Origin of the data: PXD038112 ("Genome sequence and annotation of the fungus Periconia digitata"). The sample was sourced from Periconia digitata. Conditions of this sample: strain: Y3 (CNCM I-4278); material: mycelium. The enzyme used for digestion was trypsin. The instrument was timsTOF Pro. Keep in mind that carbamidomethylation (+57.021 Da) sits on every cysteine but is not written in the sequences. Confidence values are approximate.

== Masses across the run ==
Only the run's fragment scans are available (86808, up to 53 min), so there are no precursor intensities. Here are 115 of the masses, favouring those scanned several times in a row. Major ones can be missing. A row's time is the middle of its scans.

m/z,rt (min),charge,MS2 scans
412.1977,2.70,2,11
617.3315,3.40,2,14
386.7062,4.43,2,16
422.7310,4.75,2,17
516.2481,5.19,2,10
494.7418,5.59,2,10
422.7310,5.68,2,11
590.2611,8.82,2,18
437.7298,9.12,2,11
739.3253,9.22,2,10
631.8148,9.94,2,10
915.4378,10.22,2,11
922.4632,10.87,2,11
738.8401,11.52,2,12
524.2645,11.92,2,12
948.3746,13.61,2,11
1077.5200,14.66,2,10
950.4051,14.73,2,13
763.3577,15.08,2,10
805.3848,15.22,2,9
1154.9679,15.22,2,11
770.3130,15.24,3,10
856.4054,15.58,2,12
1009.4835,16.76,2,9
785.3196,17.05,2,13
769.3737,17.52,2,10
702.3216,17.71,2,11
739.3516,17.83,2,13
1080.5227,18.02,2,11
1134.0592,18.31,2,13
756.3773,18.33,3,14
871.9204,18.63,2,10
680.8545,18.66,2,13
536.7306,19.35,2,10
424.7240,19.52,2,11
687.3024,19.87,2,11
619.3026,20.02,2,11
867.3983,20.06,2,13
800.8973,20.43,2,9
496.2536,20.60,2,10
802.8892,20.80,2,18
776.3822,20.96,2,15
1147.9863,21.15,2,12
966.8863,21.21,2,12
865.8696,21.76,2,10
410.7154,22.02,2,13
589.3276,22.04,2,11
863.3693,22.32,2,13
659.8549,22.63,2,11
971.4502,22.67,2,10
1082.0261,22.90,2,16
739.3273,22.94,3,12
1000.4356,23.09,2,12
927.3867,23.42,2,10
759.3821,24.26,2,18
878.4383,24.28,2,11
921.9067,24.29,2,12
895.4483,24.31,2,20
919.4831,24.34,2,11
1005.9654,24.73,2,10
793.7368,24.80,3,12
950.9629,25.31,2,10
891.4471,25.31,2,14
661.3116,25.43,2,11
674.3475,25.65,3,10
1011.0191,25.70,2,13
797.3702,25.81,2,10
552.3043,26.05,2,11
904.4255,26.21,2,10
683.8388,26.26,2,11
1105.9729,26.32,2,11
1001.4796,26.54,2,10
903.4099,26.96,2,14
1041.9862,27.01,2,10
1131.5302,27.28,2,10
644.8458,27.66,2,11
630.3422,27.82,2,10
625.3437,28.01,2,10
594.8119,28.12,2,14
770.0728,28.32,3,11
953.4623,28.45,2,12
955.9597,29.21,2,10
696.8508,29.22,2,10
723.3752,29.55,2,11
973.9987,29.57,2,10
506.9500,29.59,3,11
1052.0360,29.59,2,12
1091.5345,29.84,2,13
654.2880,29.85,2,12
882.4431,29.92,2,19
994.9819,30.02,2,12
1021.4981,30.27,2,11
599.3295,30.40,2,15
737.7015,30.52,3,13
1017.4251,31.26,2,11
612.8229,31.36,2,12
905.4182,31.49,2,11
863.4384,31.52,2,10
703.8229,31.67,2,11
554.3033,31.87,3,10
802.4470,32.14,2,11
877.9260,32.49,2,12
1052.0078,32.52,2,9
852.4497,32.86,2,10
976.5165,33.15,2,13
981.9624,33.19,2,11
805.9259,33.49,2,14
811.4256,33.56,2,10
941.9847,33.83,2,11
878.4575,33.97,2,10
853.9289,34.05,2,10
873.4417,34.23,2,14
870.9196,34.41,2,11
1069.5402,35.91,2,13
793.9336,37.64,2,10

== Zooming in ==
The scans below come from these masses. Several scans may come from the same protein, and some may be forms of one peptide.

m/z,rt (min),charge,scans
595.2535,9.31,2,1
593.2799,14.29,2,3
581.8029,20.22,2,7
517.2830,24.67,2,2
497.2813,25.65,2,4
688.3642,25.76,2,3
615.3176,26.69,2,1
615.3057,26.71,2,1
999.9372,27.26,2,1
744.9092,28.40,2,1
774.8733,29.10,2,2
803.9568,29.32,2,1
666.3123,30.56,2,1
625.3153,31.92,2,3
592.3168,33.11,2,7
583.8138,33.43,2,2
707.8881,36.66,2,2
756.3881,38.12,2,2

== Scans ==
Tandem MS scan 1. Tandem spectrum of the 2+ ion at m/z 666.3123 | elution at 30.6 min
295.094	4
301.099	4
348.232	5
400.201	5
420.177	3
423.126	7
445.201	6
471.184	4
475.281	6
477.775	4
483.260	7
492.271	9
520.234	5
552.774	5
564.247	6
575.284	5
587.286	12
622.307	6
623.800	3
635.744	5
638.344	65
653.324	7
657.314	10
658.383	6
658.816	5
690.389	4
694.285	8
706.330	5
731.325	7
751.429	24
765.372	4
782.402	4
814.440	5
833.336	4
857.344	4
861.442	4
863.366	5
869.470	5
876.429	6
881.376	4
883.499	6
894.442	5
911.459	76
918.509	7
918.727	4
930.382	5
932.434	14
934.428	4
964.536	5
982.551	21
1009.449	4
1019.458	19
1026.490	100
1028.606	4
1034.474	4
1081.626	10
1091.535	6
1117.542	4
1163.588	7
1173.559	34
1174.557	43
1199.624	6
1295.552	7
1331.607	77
Call: SAFDCLYQTVK 0.99
Assigned peaks: 475.281 -> y_4, 587.286 -> y_9++, 638.344 -> y_5, 657.314 -> parent-H2O++, 694.285 -> b_6, 751.429 -> y_6, 857.344 -> b_7, 894.442 -> y_7-NH3, 911.459 -> y_7, 1009.449 -> y_8-NH3, 1026.490 -> y_8, 1173.559 -> y_9, 1174.557 -> y_9 M+1

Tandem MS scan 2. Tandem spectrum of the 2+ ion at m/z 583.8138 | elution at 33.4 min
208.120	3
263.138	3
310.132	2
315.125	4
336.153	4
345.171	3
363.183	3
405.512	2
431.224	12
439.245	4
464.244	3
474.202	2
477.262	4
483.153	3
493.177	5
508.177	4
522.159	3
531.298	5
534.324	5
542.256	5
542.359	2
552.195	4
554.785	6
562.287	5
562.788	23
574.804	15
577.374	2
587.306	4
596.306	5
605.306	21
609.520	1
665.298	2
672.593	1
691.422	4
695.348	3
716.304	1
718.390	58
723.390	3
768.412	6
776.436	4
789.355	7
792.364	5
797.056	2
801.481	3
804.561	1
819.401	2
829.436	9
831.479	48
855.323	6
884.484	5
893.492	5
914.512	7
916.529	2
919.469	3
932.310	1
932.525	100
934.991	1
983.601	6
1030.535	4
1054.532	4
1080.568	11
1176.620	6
Call: SFTLLELSEK 0.99
Assigned peaks: 336.153 -> b_3, 345.171 -> y_3-H2O, 363.183 -> y_3, 431.224 -> b_4-H2O, 531.298 -> y_9-H2O++, 574.804 -> parent-H2O++, 587.306 -> y_5-H2O, 605.306 -> y_5, 718.390 -> y_6, 831.479 -> y_7, 914.512 -> y_8-H2O, 932.525 -> y_8

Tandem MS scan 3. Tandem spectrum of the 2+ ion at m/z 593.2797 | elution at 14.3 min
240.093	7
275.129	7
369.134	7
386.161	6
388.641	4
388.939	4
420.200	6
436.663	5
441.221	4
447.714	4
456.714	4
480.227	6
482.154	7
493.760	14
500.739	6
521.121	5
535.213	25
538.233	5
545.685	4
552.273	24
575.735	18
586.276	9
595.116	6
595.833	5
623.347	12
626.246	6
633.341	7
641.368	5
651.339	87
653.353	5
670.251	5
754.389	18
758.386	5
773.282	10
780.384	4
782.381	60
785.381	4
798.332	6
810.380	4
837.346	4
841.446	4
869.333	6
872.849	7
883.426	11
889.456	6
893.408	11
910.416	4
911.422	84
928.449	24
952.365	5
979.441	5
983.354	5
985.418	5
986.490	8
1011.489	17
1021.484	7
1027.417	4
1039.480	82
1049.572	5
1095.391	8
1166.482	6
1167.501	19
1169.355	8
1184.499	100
Call: TAIHEVMEQQ 0.99
Assigned peaks: 386.161 -> y_3-H2O, 535.213 -> y_4, 552.273 -> b_5, 623.347 -> a_6, 651.339 -> b_6, 754.389 -> a_7, 782.381 -> b_7, 883.426 -> a_8, 893.408 -> b_8-H2O, 911.422 -> b_8, 1011.489 -> a_9, 1039.480 -> b_9

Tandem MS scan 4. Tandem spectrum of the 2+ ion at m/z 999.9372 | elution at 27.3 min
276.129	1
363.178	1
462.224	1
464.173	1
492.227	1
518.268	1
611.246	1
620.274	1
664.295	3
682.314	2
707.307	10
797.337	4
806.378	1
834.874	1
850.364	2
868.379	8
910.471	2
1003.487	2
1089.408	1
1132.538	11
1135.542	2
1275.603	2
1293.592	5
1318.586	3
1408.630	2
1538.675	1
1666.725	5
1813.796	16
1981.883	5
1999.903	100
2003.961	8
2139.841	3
Call: not identified

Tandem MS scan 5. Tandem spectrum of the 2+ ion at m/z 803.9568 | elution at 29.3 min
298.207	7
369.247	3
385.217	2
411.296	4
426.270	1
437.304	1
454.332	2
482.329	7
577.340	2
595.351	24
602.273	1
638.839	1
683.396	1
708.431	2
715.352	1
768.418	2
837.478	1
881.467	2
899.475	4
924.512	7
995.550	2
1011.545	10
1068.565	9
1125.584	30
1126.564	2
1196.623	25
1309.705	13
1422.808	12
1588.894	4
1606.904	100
Call: ALLLAGGSSEIPLTHK 0.99
Assigned peaks: 298.207 -> b_3, 385.217 -> y_3, 411.296 -> b_4, 482.329 -> b_5, 577.340 -> y_5-H2O, 595.351 -> y_5, 683.396 -> b_8, 708.431 -> y_6, 837.478 -> y_7, 881.467 -> b_10-H2O, 899.475 -> b_10, 924.512 -> y_8, 1011.545 -> y_9, 1068.565 -> y_10, 1125.584 -> y_11, 1196.623 -> y_12, 1309.705 -> y_13, 1422.808 -> y_14, 1606.904 -> parent

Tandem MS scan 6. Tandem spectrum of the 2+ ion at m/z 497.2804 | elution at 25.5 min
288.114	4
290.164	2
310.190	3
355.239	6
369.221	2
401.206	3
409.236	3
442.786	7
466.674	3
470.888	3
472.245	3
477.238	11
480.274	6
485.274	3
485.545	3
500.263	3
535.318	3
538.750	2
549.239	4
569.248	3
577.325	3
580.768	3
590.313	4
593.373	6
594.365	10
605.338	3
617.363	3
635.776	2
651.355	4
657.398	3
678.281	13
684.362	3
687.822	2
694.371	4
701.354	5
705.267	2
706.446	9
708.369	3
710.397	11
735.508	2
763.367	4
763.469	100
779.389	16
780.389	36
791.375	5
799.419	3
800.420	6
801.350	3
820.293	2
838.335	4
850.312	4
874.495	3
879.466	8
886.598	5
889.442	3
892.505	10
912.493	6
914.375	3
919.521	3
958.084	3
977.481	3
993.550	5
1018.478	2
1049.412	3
Call: TEGLLAVYK 0.99
Assigned peaks: 288.114 -> b_3, 401.206 -> b_4, 409.236 -> y_3, 480.274 -> y_4, 593.373 -> y_5, 706.446 -> y_6, 763.469 -> y_7, 874.495 -> y_8-H2O, 892.505 -> y_8, 993.550 -> parent

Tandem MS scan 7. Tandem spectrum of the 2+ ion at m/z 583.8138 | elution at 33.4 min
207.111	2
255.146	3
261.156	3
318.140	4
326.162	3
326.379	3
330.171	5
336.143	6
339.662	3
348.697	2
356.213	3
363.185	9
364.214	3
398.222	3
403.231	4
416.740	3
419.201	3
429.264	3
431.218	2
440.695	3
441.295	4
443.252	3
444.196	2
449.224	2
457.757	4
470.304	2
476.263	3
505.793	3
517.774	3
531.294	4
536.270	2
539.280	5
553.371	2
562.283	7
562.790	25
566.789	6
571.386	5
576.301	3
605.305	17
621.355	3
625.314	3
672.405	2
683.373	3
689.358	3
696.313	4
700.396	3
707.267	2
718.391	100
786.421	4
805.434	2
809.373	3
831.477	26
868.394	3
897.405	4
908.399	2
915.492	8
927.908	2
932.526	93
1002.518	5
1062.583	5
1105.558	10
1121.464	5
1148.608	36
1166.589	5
The same precursor as scan 2 and at about the same time. Recurring here: scan 2's y_3, y_5, y_6, y_7 and y_8.
Call: SFTLLELSEK 0.99
Assigned peaks: 207.111 -> a_2, 318.140 -> b_3-H2O, 356.213 -> LLE internal, 363.185 -> y_3, 431.218 -> b_4-H2O, 457.757 -> y_8-H2O++, 476.263 -> y_4, 531.294 -> y_9-H2O++, 605.305 -> y_5, 700.396 -> y_6-H2O, 718.391 -> y_6, 786.421 -> b_7-H2O, 831.477 -> y_7, 915.492 -> y_8-NH3, 932.526 -> y_8, 1002.518 -> b_9-H2O, 1062.583 -> y_9-NH3

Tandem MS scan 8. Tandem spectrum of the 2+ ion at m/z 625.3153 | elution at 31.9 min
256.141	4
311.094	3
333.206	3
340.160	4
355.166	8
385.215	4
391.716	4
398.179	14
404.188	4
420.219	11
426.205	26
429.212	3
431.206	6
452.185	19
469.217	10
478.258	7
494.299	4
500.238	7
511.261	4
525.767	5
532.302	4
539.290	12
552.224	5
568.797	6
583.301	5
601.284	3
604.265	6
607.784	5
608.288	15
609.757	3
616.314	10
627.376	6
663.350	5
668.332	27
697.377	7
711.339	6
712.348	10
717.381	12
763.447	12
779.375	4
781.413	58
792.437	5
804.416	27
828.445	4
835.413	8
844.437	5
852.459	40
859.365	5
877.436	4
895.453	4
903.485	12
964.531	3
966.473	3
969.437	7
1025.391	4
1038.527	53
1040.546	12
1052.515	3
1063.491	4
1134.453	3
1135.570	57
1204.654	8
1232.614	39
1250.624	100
Call: NPWALELAQAH 0.99
Assigned peaks: 355.166 -> y_3, 398.179 -> b_3, 426.205 -> y_4, 452.185 -> b_4-NH3, 469.217 -> b_4, 511.261 -> y_9-NH3++, 539.290 -> y_5, 616.314 -> parent-H2O++, 668.332 -> y_6, 711.339 -> b_6, 781.413 -> y_7, 835.413 -> y_8-NH3, 852.459 -> y_8, 877.436 -> b_8-H2O, 895.453 -> b_8, 1038.527 -> y_9, 1135.570 -> y_10

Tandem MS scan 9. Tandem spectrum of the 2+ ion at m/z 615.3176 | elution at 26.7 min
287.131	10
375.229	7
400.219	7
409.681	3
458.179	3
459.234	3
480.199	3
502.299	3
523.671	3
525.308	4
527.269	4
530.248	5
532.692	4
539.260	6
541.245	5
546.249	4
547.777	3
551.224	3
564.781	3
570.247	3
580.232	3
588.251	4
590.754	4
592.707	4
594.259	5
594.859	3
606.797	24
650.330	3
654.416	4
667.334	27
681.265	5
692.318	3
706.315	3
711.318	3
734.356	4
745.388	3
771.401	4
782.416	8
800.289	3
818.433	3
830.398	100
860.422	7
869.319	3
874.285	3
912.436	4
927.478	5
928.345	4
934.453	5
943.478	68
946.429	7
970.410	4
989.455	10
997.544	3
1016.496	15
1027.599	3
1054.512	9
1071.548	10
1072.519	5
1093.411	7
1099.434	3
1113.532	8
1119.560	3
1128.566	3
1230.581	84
Call: TGQLYEYLSR 0.90
Assigned peaks: 287.131 -> b_3, 375.229 -> y_3, 400.219 -> b_4, 527.269 -> y_8-H2O++, 546.249 -> b_5-NH3, 564.781 -> y_9++, 606.797 -> parent-NH3++, 667.334 -> y_5, 692.318 -> b_6, 830.398 -> y_6, 943.478 -> y_7, 1054.512 -> y_8-NH3, 1071.548 -> y_8, 1128.566 -> y_9

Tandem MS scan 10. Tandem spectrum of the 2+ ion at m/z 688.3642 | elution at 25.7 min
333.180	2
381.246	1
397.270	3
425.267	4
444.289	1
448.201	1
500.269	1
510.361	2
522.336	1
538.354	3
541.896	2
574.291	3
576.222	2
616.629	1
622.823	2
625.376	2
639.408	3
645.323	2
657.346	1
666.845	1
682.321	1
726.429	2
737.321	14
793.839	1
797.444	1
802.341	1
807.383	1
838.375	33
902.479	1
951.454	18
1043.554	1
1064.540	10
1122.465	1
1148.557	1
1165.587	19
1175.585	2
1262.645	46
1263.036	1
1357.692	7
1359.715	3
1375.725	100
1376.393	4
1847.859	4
Call: IPTLITSTTDEGK 0.99
Assigned peaks: 333.180 -> y_3, 425.267 -> b_4, 448.201 -> y_4, 510.361 -> a_5, 538.354 -> b_5, 574.291 -> y_11-H2O++, 622.823 -> y_12-H2O++, 639.408 -> b_6, 726.429 -> b_7, 737.321 -> y_7, 838.375 -> y_8, 951.454 -> y_9, 1043.554 -> b_10, 1064.540 -> y_10, 1148.557 -> y_11-NH3, 1165.587 -> y_11, 1262.645 -> y_12, 1375.725 -> parent

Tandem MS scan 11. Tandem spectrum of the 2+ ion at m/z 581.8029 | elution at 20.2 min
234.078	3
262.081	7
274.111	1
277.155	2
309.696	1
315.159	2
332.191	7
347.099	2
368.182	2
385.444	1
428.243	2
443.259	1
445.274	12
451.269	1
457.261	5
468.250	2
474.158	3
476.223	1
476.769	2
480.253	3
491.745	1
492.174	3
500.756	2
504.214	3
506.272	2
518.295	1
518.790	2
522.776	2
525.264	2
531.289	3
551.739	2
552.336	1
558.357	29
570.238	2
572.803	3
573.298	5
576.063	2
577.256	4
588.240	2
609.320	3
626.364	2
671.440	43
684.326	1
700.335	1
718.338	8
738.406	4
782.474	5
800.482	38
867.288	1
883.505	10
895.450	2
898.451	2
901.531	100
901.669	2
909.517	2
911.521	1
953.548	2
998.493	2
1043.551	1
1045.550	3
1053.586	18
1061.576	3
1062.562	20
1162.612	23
Call: TCTEILINAK 0.99
Assigned peaks: 262.081 -> b_2, 332.191 -> y_3, 428.243 -> y_4-NH3, 445.274 -> y_4, 451.269 -> y_8++, 457.261 -> TEIL internal, 474.158 -> b_4-H2O, 492.174 -> b_4, 531.289 -> y_9++, 558.357 -> y_5, 572.803 -> parent-H2O++, 573.298 -> parent-NH3++, 671.440 -> y_6, 700.335 -> b_6-H2O, 718.338 -> b_6, 782.474 -> y_7-H2O, 800.482 -> y_7, 901.531 -> y_8, 998.493 -> b_9-H2O, 1043.551 -> y_9-H2O, 1162.612 -> parent

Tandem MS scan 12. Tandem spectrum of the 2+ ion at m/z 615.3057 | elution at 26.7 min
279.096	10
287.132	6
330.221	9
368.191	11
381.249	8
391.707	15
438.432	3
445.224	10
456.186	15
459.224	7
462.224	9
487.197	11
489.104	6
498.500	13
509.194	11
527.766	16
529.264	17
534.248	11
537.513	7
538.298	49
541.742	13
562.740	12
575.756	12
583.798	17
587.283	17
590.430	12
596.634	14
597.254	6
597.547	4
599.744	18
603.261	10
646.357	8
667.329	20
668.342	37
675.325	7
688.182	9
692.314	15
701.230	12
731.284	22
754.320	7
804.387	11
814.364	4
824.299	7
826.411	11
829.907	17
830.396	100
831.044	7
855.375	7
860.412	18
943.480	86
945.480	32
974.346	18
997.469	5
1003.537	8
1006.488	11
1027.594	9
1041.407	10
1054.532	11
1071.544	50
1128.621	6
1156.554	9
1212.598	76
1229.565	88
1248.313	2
The same precursor as scan 9 and at about the same time. Recurring here: that scan's b_3, b_6, y_5, y_6, y_7 and y_8.
Call: TGQLYEYLSR 0.99
Assigned peaks: 287.132 -> b_3, 527.766 -> y_8-NH3++, 534.248 -> QLYE internal, 538.298 -> y_4, 667.329 -> y_5, 692.314 -> b_6, 830.396 -> y_6, 855.375 -> b_7, 943.480 -> y_7, 1054.532 -> y_8-NH3, 1071.544 -> y_8

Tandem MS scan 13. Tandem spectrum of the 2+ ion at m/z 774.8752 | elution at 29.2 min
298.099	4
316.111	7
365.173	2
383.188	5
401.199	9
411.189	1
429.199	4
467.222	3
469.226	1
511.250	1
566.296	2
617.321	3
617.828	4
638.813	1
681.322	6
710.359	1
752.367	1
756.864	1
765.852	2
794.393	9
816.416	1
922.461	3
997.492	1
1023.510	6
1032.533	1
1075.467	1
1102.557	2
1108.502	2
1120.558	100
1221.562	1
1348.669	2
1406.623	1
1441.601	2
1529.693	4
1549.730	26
Call: EADIPTQIDVYER 0.99
Assigned peaks: 298.099 -> b_3-H2O, 316.111 -> b_3, 401.199 -> a_4, 411.189 -> b_4-H2O, 429.199 -> b_4, 467.222 -> y_3, 566.296 -> y_4, 617.321 -> y_10++, 617.828 -> y_10++ M+1, 681.322 -> y_5, 710.359 -> y_12++, 794.393 -> y_6, 922.461 -> y_7, 1023.510 -> y_8, 1102.557 -> y_9-H2O, 1120.558 -> y_9, 1348.669 -> y_11

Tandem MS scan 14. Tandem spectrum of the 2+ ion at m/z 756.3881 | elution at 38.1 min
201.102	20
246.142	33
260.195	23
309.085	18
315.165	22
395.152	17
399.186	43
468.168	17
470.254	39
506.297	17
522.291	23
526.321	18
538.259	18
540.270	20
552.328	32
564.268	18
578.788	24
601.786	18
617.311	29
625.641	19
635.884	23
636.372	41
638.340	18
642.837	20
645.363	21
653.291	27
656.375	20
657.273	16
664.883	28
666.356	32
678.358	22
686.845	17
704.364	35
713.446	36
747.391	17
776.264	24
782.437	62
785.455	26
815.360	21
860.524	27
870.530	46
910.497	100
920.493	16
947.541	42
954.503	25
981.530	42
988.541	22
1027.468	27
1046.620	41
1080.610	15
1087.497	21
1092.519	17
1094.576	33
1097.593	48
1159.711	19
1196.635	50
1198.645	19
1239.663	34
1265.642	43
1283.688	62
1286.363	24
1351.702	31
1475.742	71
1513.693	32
Call: DLSTNAQFIDFIK 0.99
Assigned peaks: 260.195 -> y_2, 399.186 -> b_4-H2O, 522.291 -> y_4, 747.391 -> parent-H2O++, 782.437 -> y_6, 910.497 -> y_7, 981.530 -> y_8, 1087.497 -> b_10-H2O, 1196.635 -> y_10, 1265.642 -> y_11-H2O

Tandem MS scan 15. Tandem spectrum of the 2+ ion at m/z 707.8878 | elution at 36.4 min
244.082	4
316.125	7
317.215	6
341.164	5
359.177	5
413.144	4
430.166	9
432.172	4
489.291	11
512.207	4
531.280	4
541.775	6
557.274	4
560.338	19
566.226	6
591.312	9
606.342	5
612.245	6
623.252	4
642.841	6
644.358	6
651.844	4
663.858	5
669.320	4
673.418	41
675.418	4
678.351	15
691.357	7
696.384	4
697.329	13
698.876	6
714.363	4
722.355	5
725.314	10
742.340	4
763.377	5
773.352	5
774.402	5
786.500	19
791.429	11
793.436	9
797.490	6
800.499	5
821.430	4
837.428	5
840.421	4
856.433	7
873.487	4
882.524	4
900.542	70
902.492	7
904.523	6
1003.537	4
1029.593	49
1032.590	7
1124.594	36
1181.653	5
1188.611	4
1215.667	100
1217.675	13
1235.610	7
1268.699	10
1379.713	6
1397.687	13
Call: AQWENLLATAGLK 0.99
Assigned peaks: 316.125 -> WE internal, 317.215 -> y_3, 430.166 -> WEN internal, 489.291 -> y_5, 560.338 -> y_6, 612.245 -> b_5-NH3, 663.858 -> y_12-NH3++, 673.418 -> y_7, 698.876 -> parent-H2O++, 725.314 -> b_6-NH3, 742.340 -> b_6, 786.500 -> y_8, 837.428 -> b_7-H2O, 882.524 -> y_9-H2O, 900.542 -> y_9, 1029.593 -> y_10, 1215.667 -> y_11
Probable co-eluting peptide: YQYGILFAVADR (2+, m/z 708.36): 512.207 -> b_4, 531.280 -> y_5, 678.351 -> y_6, 791.429 -> y_7, 1124.594 -> y_10

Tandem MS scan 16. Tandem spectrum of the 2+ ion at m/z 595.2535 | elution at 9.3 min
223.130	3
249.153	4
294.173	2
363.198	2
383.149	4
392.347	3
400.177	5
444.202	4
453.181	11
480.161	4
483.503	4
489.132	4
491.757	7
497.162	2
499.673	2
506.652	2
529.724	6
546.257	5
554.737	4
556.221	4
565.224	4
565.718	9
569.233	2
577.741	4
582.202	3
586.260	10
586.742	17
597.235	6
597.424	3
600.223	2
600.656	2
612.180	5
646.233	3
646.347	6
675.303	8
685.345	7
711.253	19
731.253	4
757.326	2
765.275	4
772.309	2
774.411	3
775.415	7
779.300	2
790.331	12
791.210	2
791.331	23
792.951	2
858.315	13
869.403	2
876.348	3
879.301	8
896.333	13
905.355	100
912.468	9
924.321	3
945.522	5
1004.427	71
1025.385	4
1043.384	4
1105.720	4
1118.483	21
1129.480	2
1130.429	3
Call: ANVDDEHDFK 0.99
Assigned peaks: 294.173 -> y_2, 383.149 -> b_4-NH3, 400.177 -> b_4, 453.181 -> y_7++, 546.257 -> y_4, 586.260 -> parent-H2O++, 586.742 -> parent-NH3++, 675.303 -> y_5, 772.309 -> y_6-H2O, 790.331 -> y_6, 879.301 -> b_8-NH3, 896.333 -> b_8, 905.355 -> y_7, 1004.427 -> y_8, 1025.385 -> b_9-H2O, 1043.384 -> b_9, 1118.483 -> y_9

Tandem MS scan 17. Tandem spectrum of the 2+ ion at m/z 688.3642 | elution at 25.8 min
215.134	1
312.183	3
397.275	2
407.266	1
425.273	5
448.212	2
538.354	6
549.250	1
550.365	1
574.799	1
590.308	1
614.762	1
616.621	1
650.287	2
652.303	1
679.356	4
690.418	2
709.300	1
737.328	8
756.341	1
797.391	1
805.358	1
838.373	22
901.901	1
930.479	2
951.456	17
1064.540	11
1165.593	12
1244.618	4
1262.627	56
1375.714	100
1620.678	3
The same precursor as scan 10 and at about the same time. Recurring here: scan 10's b_5, y_4, y_7, y_8, y_9, y_10, y_11 and y_12.
Call: IPTLITSTTDEGK 0.99
Assigned peaks: 397.275 -> a_4, 407.266 -> b_4-H2O, 425.273 -> b_4, 448.212 -> y_4, 538.354 -> b_5, 549.250 -> y_5, 574.799 -> y_11-NH3++, 650.287 -> y_6, 679.356 -> parent-H2O++, 737.328 -> y_7, 838.373 -> y_8, 951.456 -> y_9, 1064.540 -> y_10, 1165.593 -> y_11, 1244.618 -> y_12-H2O, 1262.627 -> y_12, 1375.714 -> parent

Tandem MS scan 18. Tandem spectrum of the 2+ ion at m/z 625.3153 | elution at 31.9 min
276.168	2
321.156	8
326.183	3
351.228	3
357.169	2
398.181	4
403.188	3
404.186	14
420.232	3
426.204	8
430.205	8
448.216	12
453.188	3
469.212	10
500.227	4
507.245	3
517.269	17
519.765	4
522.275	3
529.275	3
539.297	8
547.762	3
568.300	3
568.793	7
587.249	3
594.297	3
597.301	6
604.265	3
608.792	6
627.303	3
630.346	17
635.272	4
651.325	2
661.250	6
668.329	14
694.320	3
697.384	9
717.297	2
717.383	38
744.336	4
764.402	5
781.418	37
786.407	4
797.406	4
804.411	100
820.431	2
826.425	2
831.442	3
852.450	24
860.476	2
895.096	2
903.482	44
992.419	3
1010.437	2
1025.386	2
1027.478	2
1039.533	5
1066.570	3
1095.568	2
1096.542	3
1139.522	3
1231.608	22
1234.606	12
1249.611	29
The same precursor as scan 8 and at about the same time. Shared peaks include that scan's b_3, b_4, y_4, y_5, y_6, y_7 and y_8.
Call: NPWALELAQAH 0.99
Assigned peaks: 398.181 -> b_3, 426.204 -> y_4, 469.212 -> b_4, 519.765 -> y_9++, 522.275 -> y_5-NH3, 539.297 -> y_5, 568.300 -> y_10++, 597.301 -> PWALE internal, 668.329 -> y_6, 694.320 -> b_6-NH3, 764.402 -> y_7-NH3, 781.418 -> y_7, 852.450 -> y_8

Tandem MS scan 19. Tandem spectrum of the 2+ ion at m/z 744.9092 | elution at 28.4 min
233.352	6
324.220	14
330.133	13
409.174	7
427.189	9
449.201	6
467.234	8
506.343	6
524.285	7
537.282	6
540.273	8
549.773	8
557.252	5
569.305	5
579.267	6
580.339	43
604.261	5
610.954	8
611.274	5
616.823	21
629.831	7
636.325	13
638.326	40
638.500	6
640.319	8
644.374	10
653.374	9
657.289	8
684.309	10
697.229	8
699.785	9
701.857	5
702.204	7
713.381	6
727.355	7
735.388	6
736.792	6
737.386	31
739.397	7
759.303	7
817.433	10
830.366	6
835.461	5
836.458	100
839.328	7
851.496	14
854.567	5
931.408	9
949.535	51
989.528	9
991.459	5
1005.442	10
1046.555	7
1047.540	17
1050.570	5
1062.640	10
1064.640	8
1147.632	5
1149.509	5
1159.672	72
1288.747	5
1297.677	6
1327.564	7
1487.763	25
Call: SNQPLIVVTAQYR 0.99
Assigned peaks: 330.133 -> b_3, 409.174 -> b_4-H2O, 427.189 -> b_4, 537.282 -> y_4, 540.273 -> b_5, 580.339 -> y_10++, 636.325 -> b_6-NH3, 638.326 -> y_5, 644.374 -> y_11++, 653.374 -> b_6, 735.388 -> b_7-NH3, 737.386 -> y_6, 836.458 -> y_7, 851.496 -> b_8, 949.535 -> y_8, 1062.640 -> y_9, 1159.672 -> y_10, 1297.677 -> b_12-NH3

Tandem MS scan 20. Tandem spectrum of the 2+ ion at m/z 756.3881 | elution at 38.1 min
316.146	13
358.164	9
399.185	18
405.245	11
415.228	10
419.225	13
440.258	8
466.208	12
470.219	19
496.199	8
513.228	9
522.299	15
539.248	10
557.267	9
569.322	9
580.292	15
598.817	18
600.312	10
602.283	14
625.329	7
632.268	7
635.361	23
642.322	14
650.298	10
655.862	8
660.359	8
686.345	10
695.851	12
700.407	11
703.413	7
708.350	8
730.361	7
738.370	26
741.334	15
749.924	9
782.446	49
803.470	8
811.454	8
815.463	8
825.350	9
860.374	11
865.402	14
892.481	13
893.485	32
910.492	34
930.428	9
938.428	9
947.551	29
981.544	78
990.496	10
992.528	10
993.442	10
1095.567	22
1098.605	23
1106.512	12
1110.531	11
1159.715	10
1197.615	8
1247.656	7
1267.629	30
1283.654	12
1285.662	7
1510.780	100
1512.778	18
Same precursor as scan 14 and at about the same time. Recurring here: that scan's y_4, y_6, y_7 and y_8.
Call: DLSTNAQFIDFIK 0.99
Assigned peaks: 316.146 -> b_3, 399.185 -> b_4-H2O, 513.228 -> b_5-H2O, 522.299 -> y_4, 598.817 -> y_10++, 602.283 -> b_6, 782.446 -> y_6, 860.374 -> b_8-NH3, 892.481 -> y_7-H2O, 893.485 -> y_7-NH3, 910.492 -> y_7, 981.544 -> y_8, 990.496 -> b_9, 1095.567 -> y_9, 1283.654 -> y_11

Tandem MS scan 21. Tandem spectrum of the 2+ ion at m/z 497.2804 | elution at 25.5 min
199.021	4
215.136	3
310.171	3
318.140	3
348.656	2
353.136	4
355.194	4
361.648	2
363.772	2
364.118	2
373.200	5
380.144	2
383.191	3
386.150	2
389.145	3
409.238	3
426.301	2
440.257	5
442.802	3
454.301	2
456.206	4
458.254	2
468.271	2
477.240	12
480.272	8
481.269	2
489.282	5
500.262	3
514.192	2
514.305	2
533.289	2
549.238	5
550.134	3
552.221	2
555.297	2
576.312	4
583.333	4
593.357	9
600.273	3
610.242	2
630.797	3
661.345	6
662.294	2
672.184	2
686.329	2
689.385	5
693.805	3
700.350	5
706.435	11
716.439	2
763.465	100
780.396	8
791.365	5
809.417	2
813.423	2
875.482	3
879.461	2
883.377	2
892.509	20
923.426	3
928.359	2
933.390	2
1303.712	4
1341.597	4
Same precursor as scan 6 and at about the same time. Shared peaks include scan 6's y_3, y_4, y_6, y_7 and y_8.
Call: TEGLLAVYK 0.98
Assigned peaks: 310.171 -> y_2, 383.191 -> b_4-H2O, 409.238 -> y_3, 480.272 -> y_4, 593.357 -> y_5, 706.435 -> y_6, 763.465 -> y_7, 875.482 -> y_8-NH3, 892.509 -> y_8

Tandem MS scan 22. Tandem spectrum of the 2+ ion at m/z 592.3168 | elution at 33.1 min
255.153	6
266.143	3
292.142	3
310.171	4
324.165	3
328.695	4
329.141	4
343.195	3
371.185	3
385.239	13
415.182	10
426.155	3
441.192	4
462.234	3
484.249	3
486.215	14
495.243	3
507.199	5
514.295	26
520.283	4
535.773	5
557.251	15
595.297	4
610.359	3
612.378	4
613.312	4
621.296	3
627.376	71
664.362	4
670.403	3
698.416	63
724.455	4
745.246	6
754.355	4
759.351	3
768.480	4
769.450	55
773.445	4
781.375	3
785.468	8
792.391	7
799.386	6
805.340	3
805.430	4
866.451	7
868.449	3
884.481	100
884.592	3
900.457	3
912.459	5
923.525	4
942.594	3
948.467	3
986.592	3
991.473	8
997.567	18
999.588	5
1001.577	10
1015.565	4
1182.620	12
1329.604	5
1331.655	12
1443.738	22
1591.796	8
Call: DALDAAIELPR 0.99
Assigned peaks: 385.239 -> y_7++, 415.182 -> b_4, 486.215 -> b_5, 514.295 -> y_4, 557.251 -> b_6, 610.359 -> y_5-NH3, 627.376 -> y_5, 698.416 -> y_6, 769.450 -> y_7, 781.375 -> b_8-H2O, 799.386 -> b_8, 866.451 -> y_8-H2O, 884.481 -> y_8, 912.459 -> b_9, 997.567 -> y_9

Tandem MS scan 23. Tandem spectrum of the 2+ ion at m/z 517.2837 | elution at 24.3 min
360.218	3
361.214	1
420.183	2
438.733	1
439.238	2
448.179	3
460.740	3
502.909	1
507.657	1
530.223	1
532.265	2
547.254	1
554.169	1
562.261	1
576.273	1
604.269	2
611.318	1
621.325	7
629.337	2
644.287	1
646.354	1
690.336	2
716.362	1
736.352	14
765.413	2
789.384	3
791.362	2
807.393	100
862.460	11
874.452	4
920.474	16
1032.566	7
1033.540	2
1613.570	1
Call: LIADNFVGGK 0.99
Assigned peaks: 360.218 -> y_4, 448.179 -> ADNF internal, 460.740 -> y_9++, 621.325 -> y_6, 736.352 -> y_7, 789.384 -> y_8-H2O, 807.393 -> y_8, 920.474 -> y_9

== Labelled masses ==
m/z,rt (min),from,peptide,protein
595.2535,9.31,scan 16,ANVDDEHDFK,MCM7
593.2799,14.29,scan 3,TAIHEVMEQQ,MCM7
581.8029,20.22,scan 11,TCTEILINAK,O-methyltransferase C-terminal domain-containing protein (A0A9W4U0M3)
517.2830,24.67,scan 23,LIADNFVGGK,Prenylcysteine lyase domain-containing protein (A0A9W4XNU9)
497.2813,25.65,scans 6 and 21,TEGLLAVYK,Mitochondrial oxaloacetate transport protein (A0A9W4UT32)
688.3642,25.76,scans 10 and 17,IPTLITSTTDEGK,Carboxylic ester hydrolase (A0A9W4ULL1)
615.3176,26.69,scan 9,TGQLYEYLSR,MCM7
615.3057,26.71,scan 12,TGQLYEYLSR,MCM7
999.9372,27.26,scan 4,no label,-
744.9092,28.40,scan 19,SNQPLIVVTAQYR,Carboxylic ester hydrolase (A0A9W4ULL1)
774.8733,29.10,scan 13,EADIPTQIDVYER,Prenylcysteine lyase domain-containing protein (A0A9W4XNU9)
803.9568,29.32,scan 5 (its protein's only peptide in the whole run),ALLLAGGSSEIPLTHK,C2 domain-containing protein (A0A9W4ULN0) (rests on one peptide)
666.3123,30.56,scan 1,SAFDCLYQTVK,Mitochondrial oxaloacetate transport protein (A0A9W4UT32)
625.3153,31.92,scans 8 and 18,NPWALELAQAH,O-methyltransferase C-terminal domain-containing protein (A0A9W4U0M3)
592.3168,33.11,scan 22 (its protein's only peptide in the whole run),DALDAAIELPR,HTH TFE/IIEalpha-type domain-containing protein (A0A9W4UJJ4) (rests on one peptide)
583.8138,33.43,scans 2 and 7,SFTLLELSEK,O-methyltransferase C-terminal domain-containing protein (A0A9W4U0M3)
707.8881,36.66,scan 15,AQWENLLATAGLK,O-methyltransferase C-terminal domain-containing protein (A0A9W4U0M3)
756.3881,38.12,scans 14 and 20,DLSTNAQFIDFIK,Carboxylic ester hydrolase (A0A9W4ULL1)

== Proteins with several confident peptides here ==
- Scans 1, 6 and 21: 2 peptides of Mitochondrial oxaloacetate transport protein (PDIGIT_LOCUS14167, A0A9W4UT32). These scans cover residues 248-267 of its 310 residues.
- Scans 2, 7, 8, 11, 15 and 18: 4 peptides of O-methyltransferase C-terminal domain-containing protein (PDIGIT_LOCUS74, A0A9W4U0M3). These scans cover residues 84-93, 191-201, 311-320 and 364-376 of its 396 residues.
- Scans 3, 9, 12 and 16: 3 peptides of DNA replication licensing factor MCM7 (MCM7, A0A9W4UT05). These scans cover residues 102-111, 392-401 and 520-529 of its 809 residues.
- Scans 10, 14, 17, 19 and 20: 3 peptides of Carboxylic ester hydrolase (PDIGIT_LOCUS10366, A0A9W4ULL1). These scans cover residues 262-274, 450-462 and 468-480 of its 661 residues.
- Scans 13 and 23: 2 peptides of Prenylcysteine lyase domain-containing protein (PDIGIT_LOCUS11929, A0A9W4XNU9). These scans cover residues 60-72 and 505-514 of its 552 residues.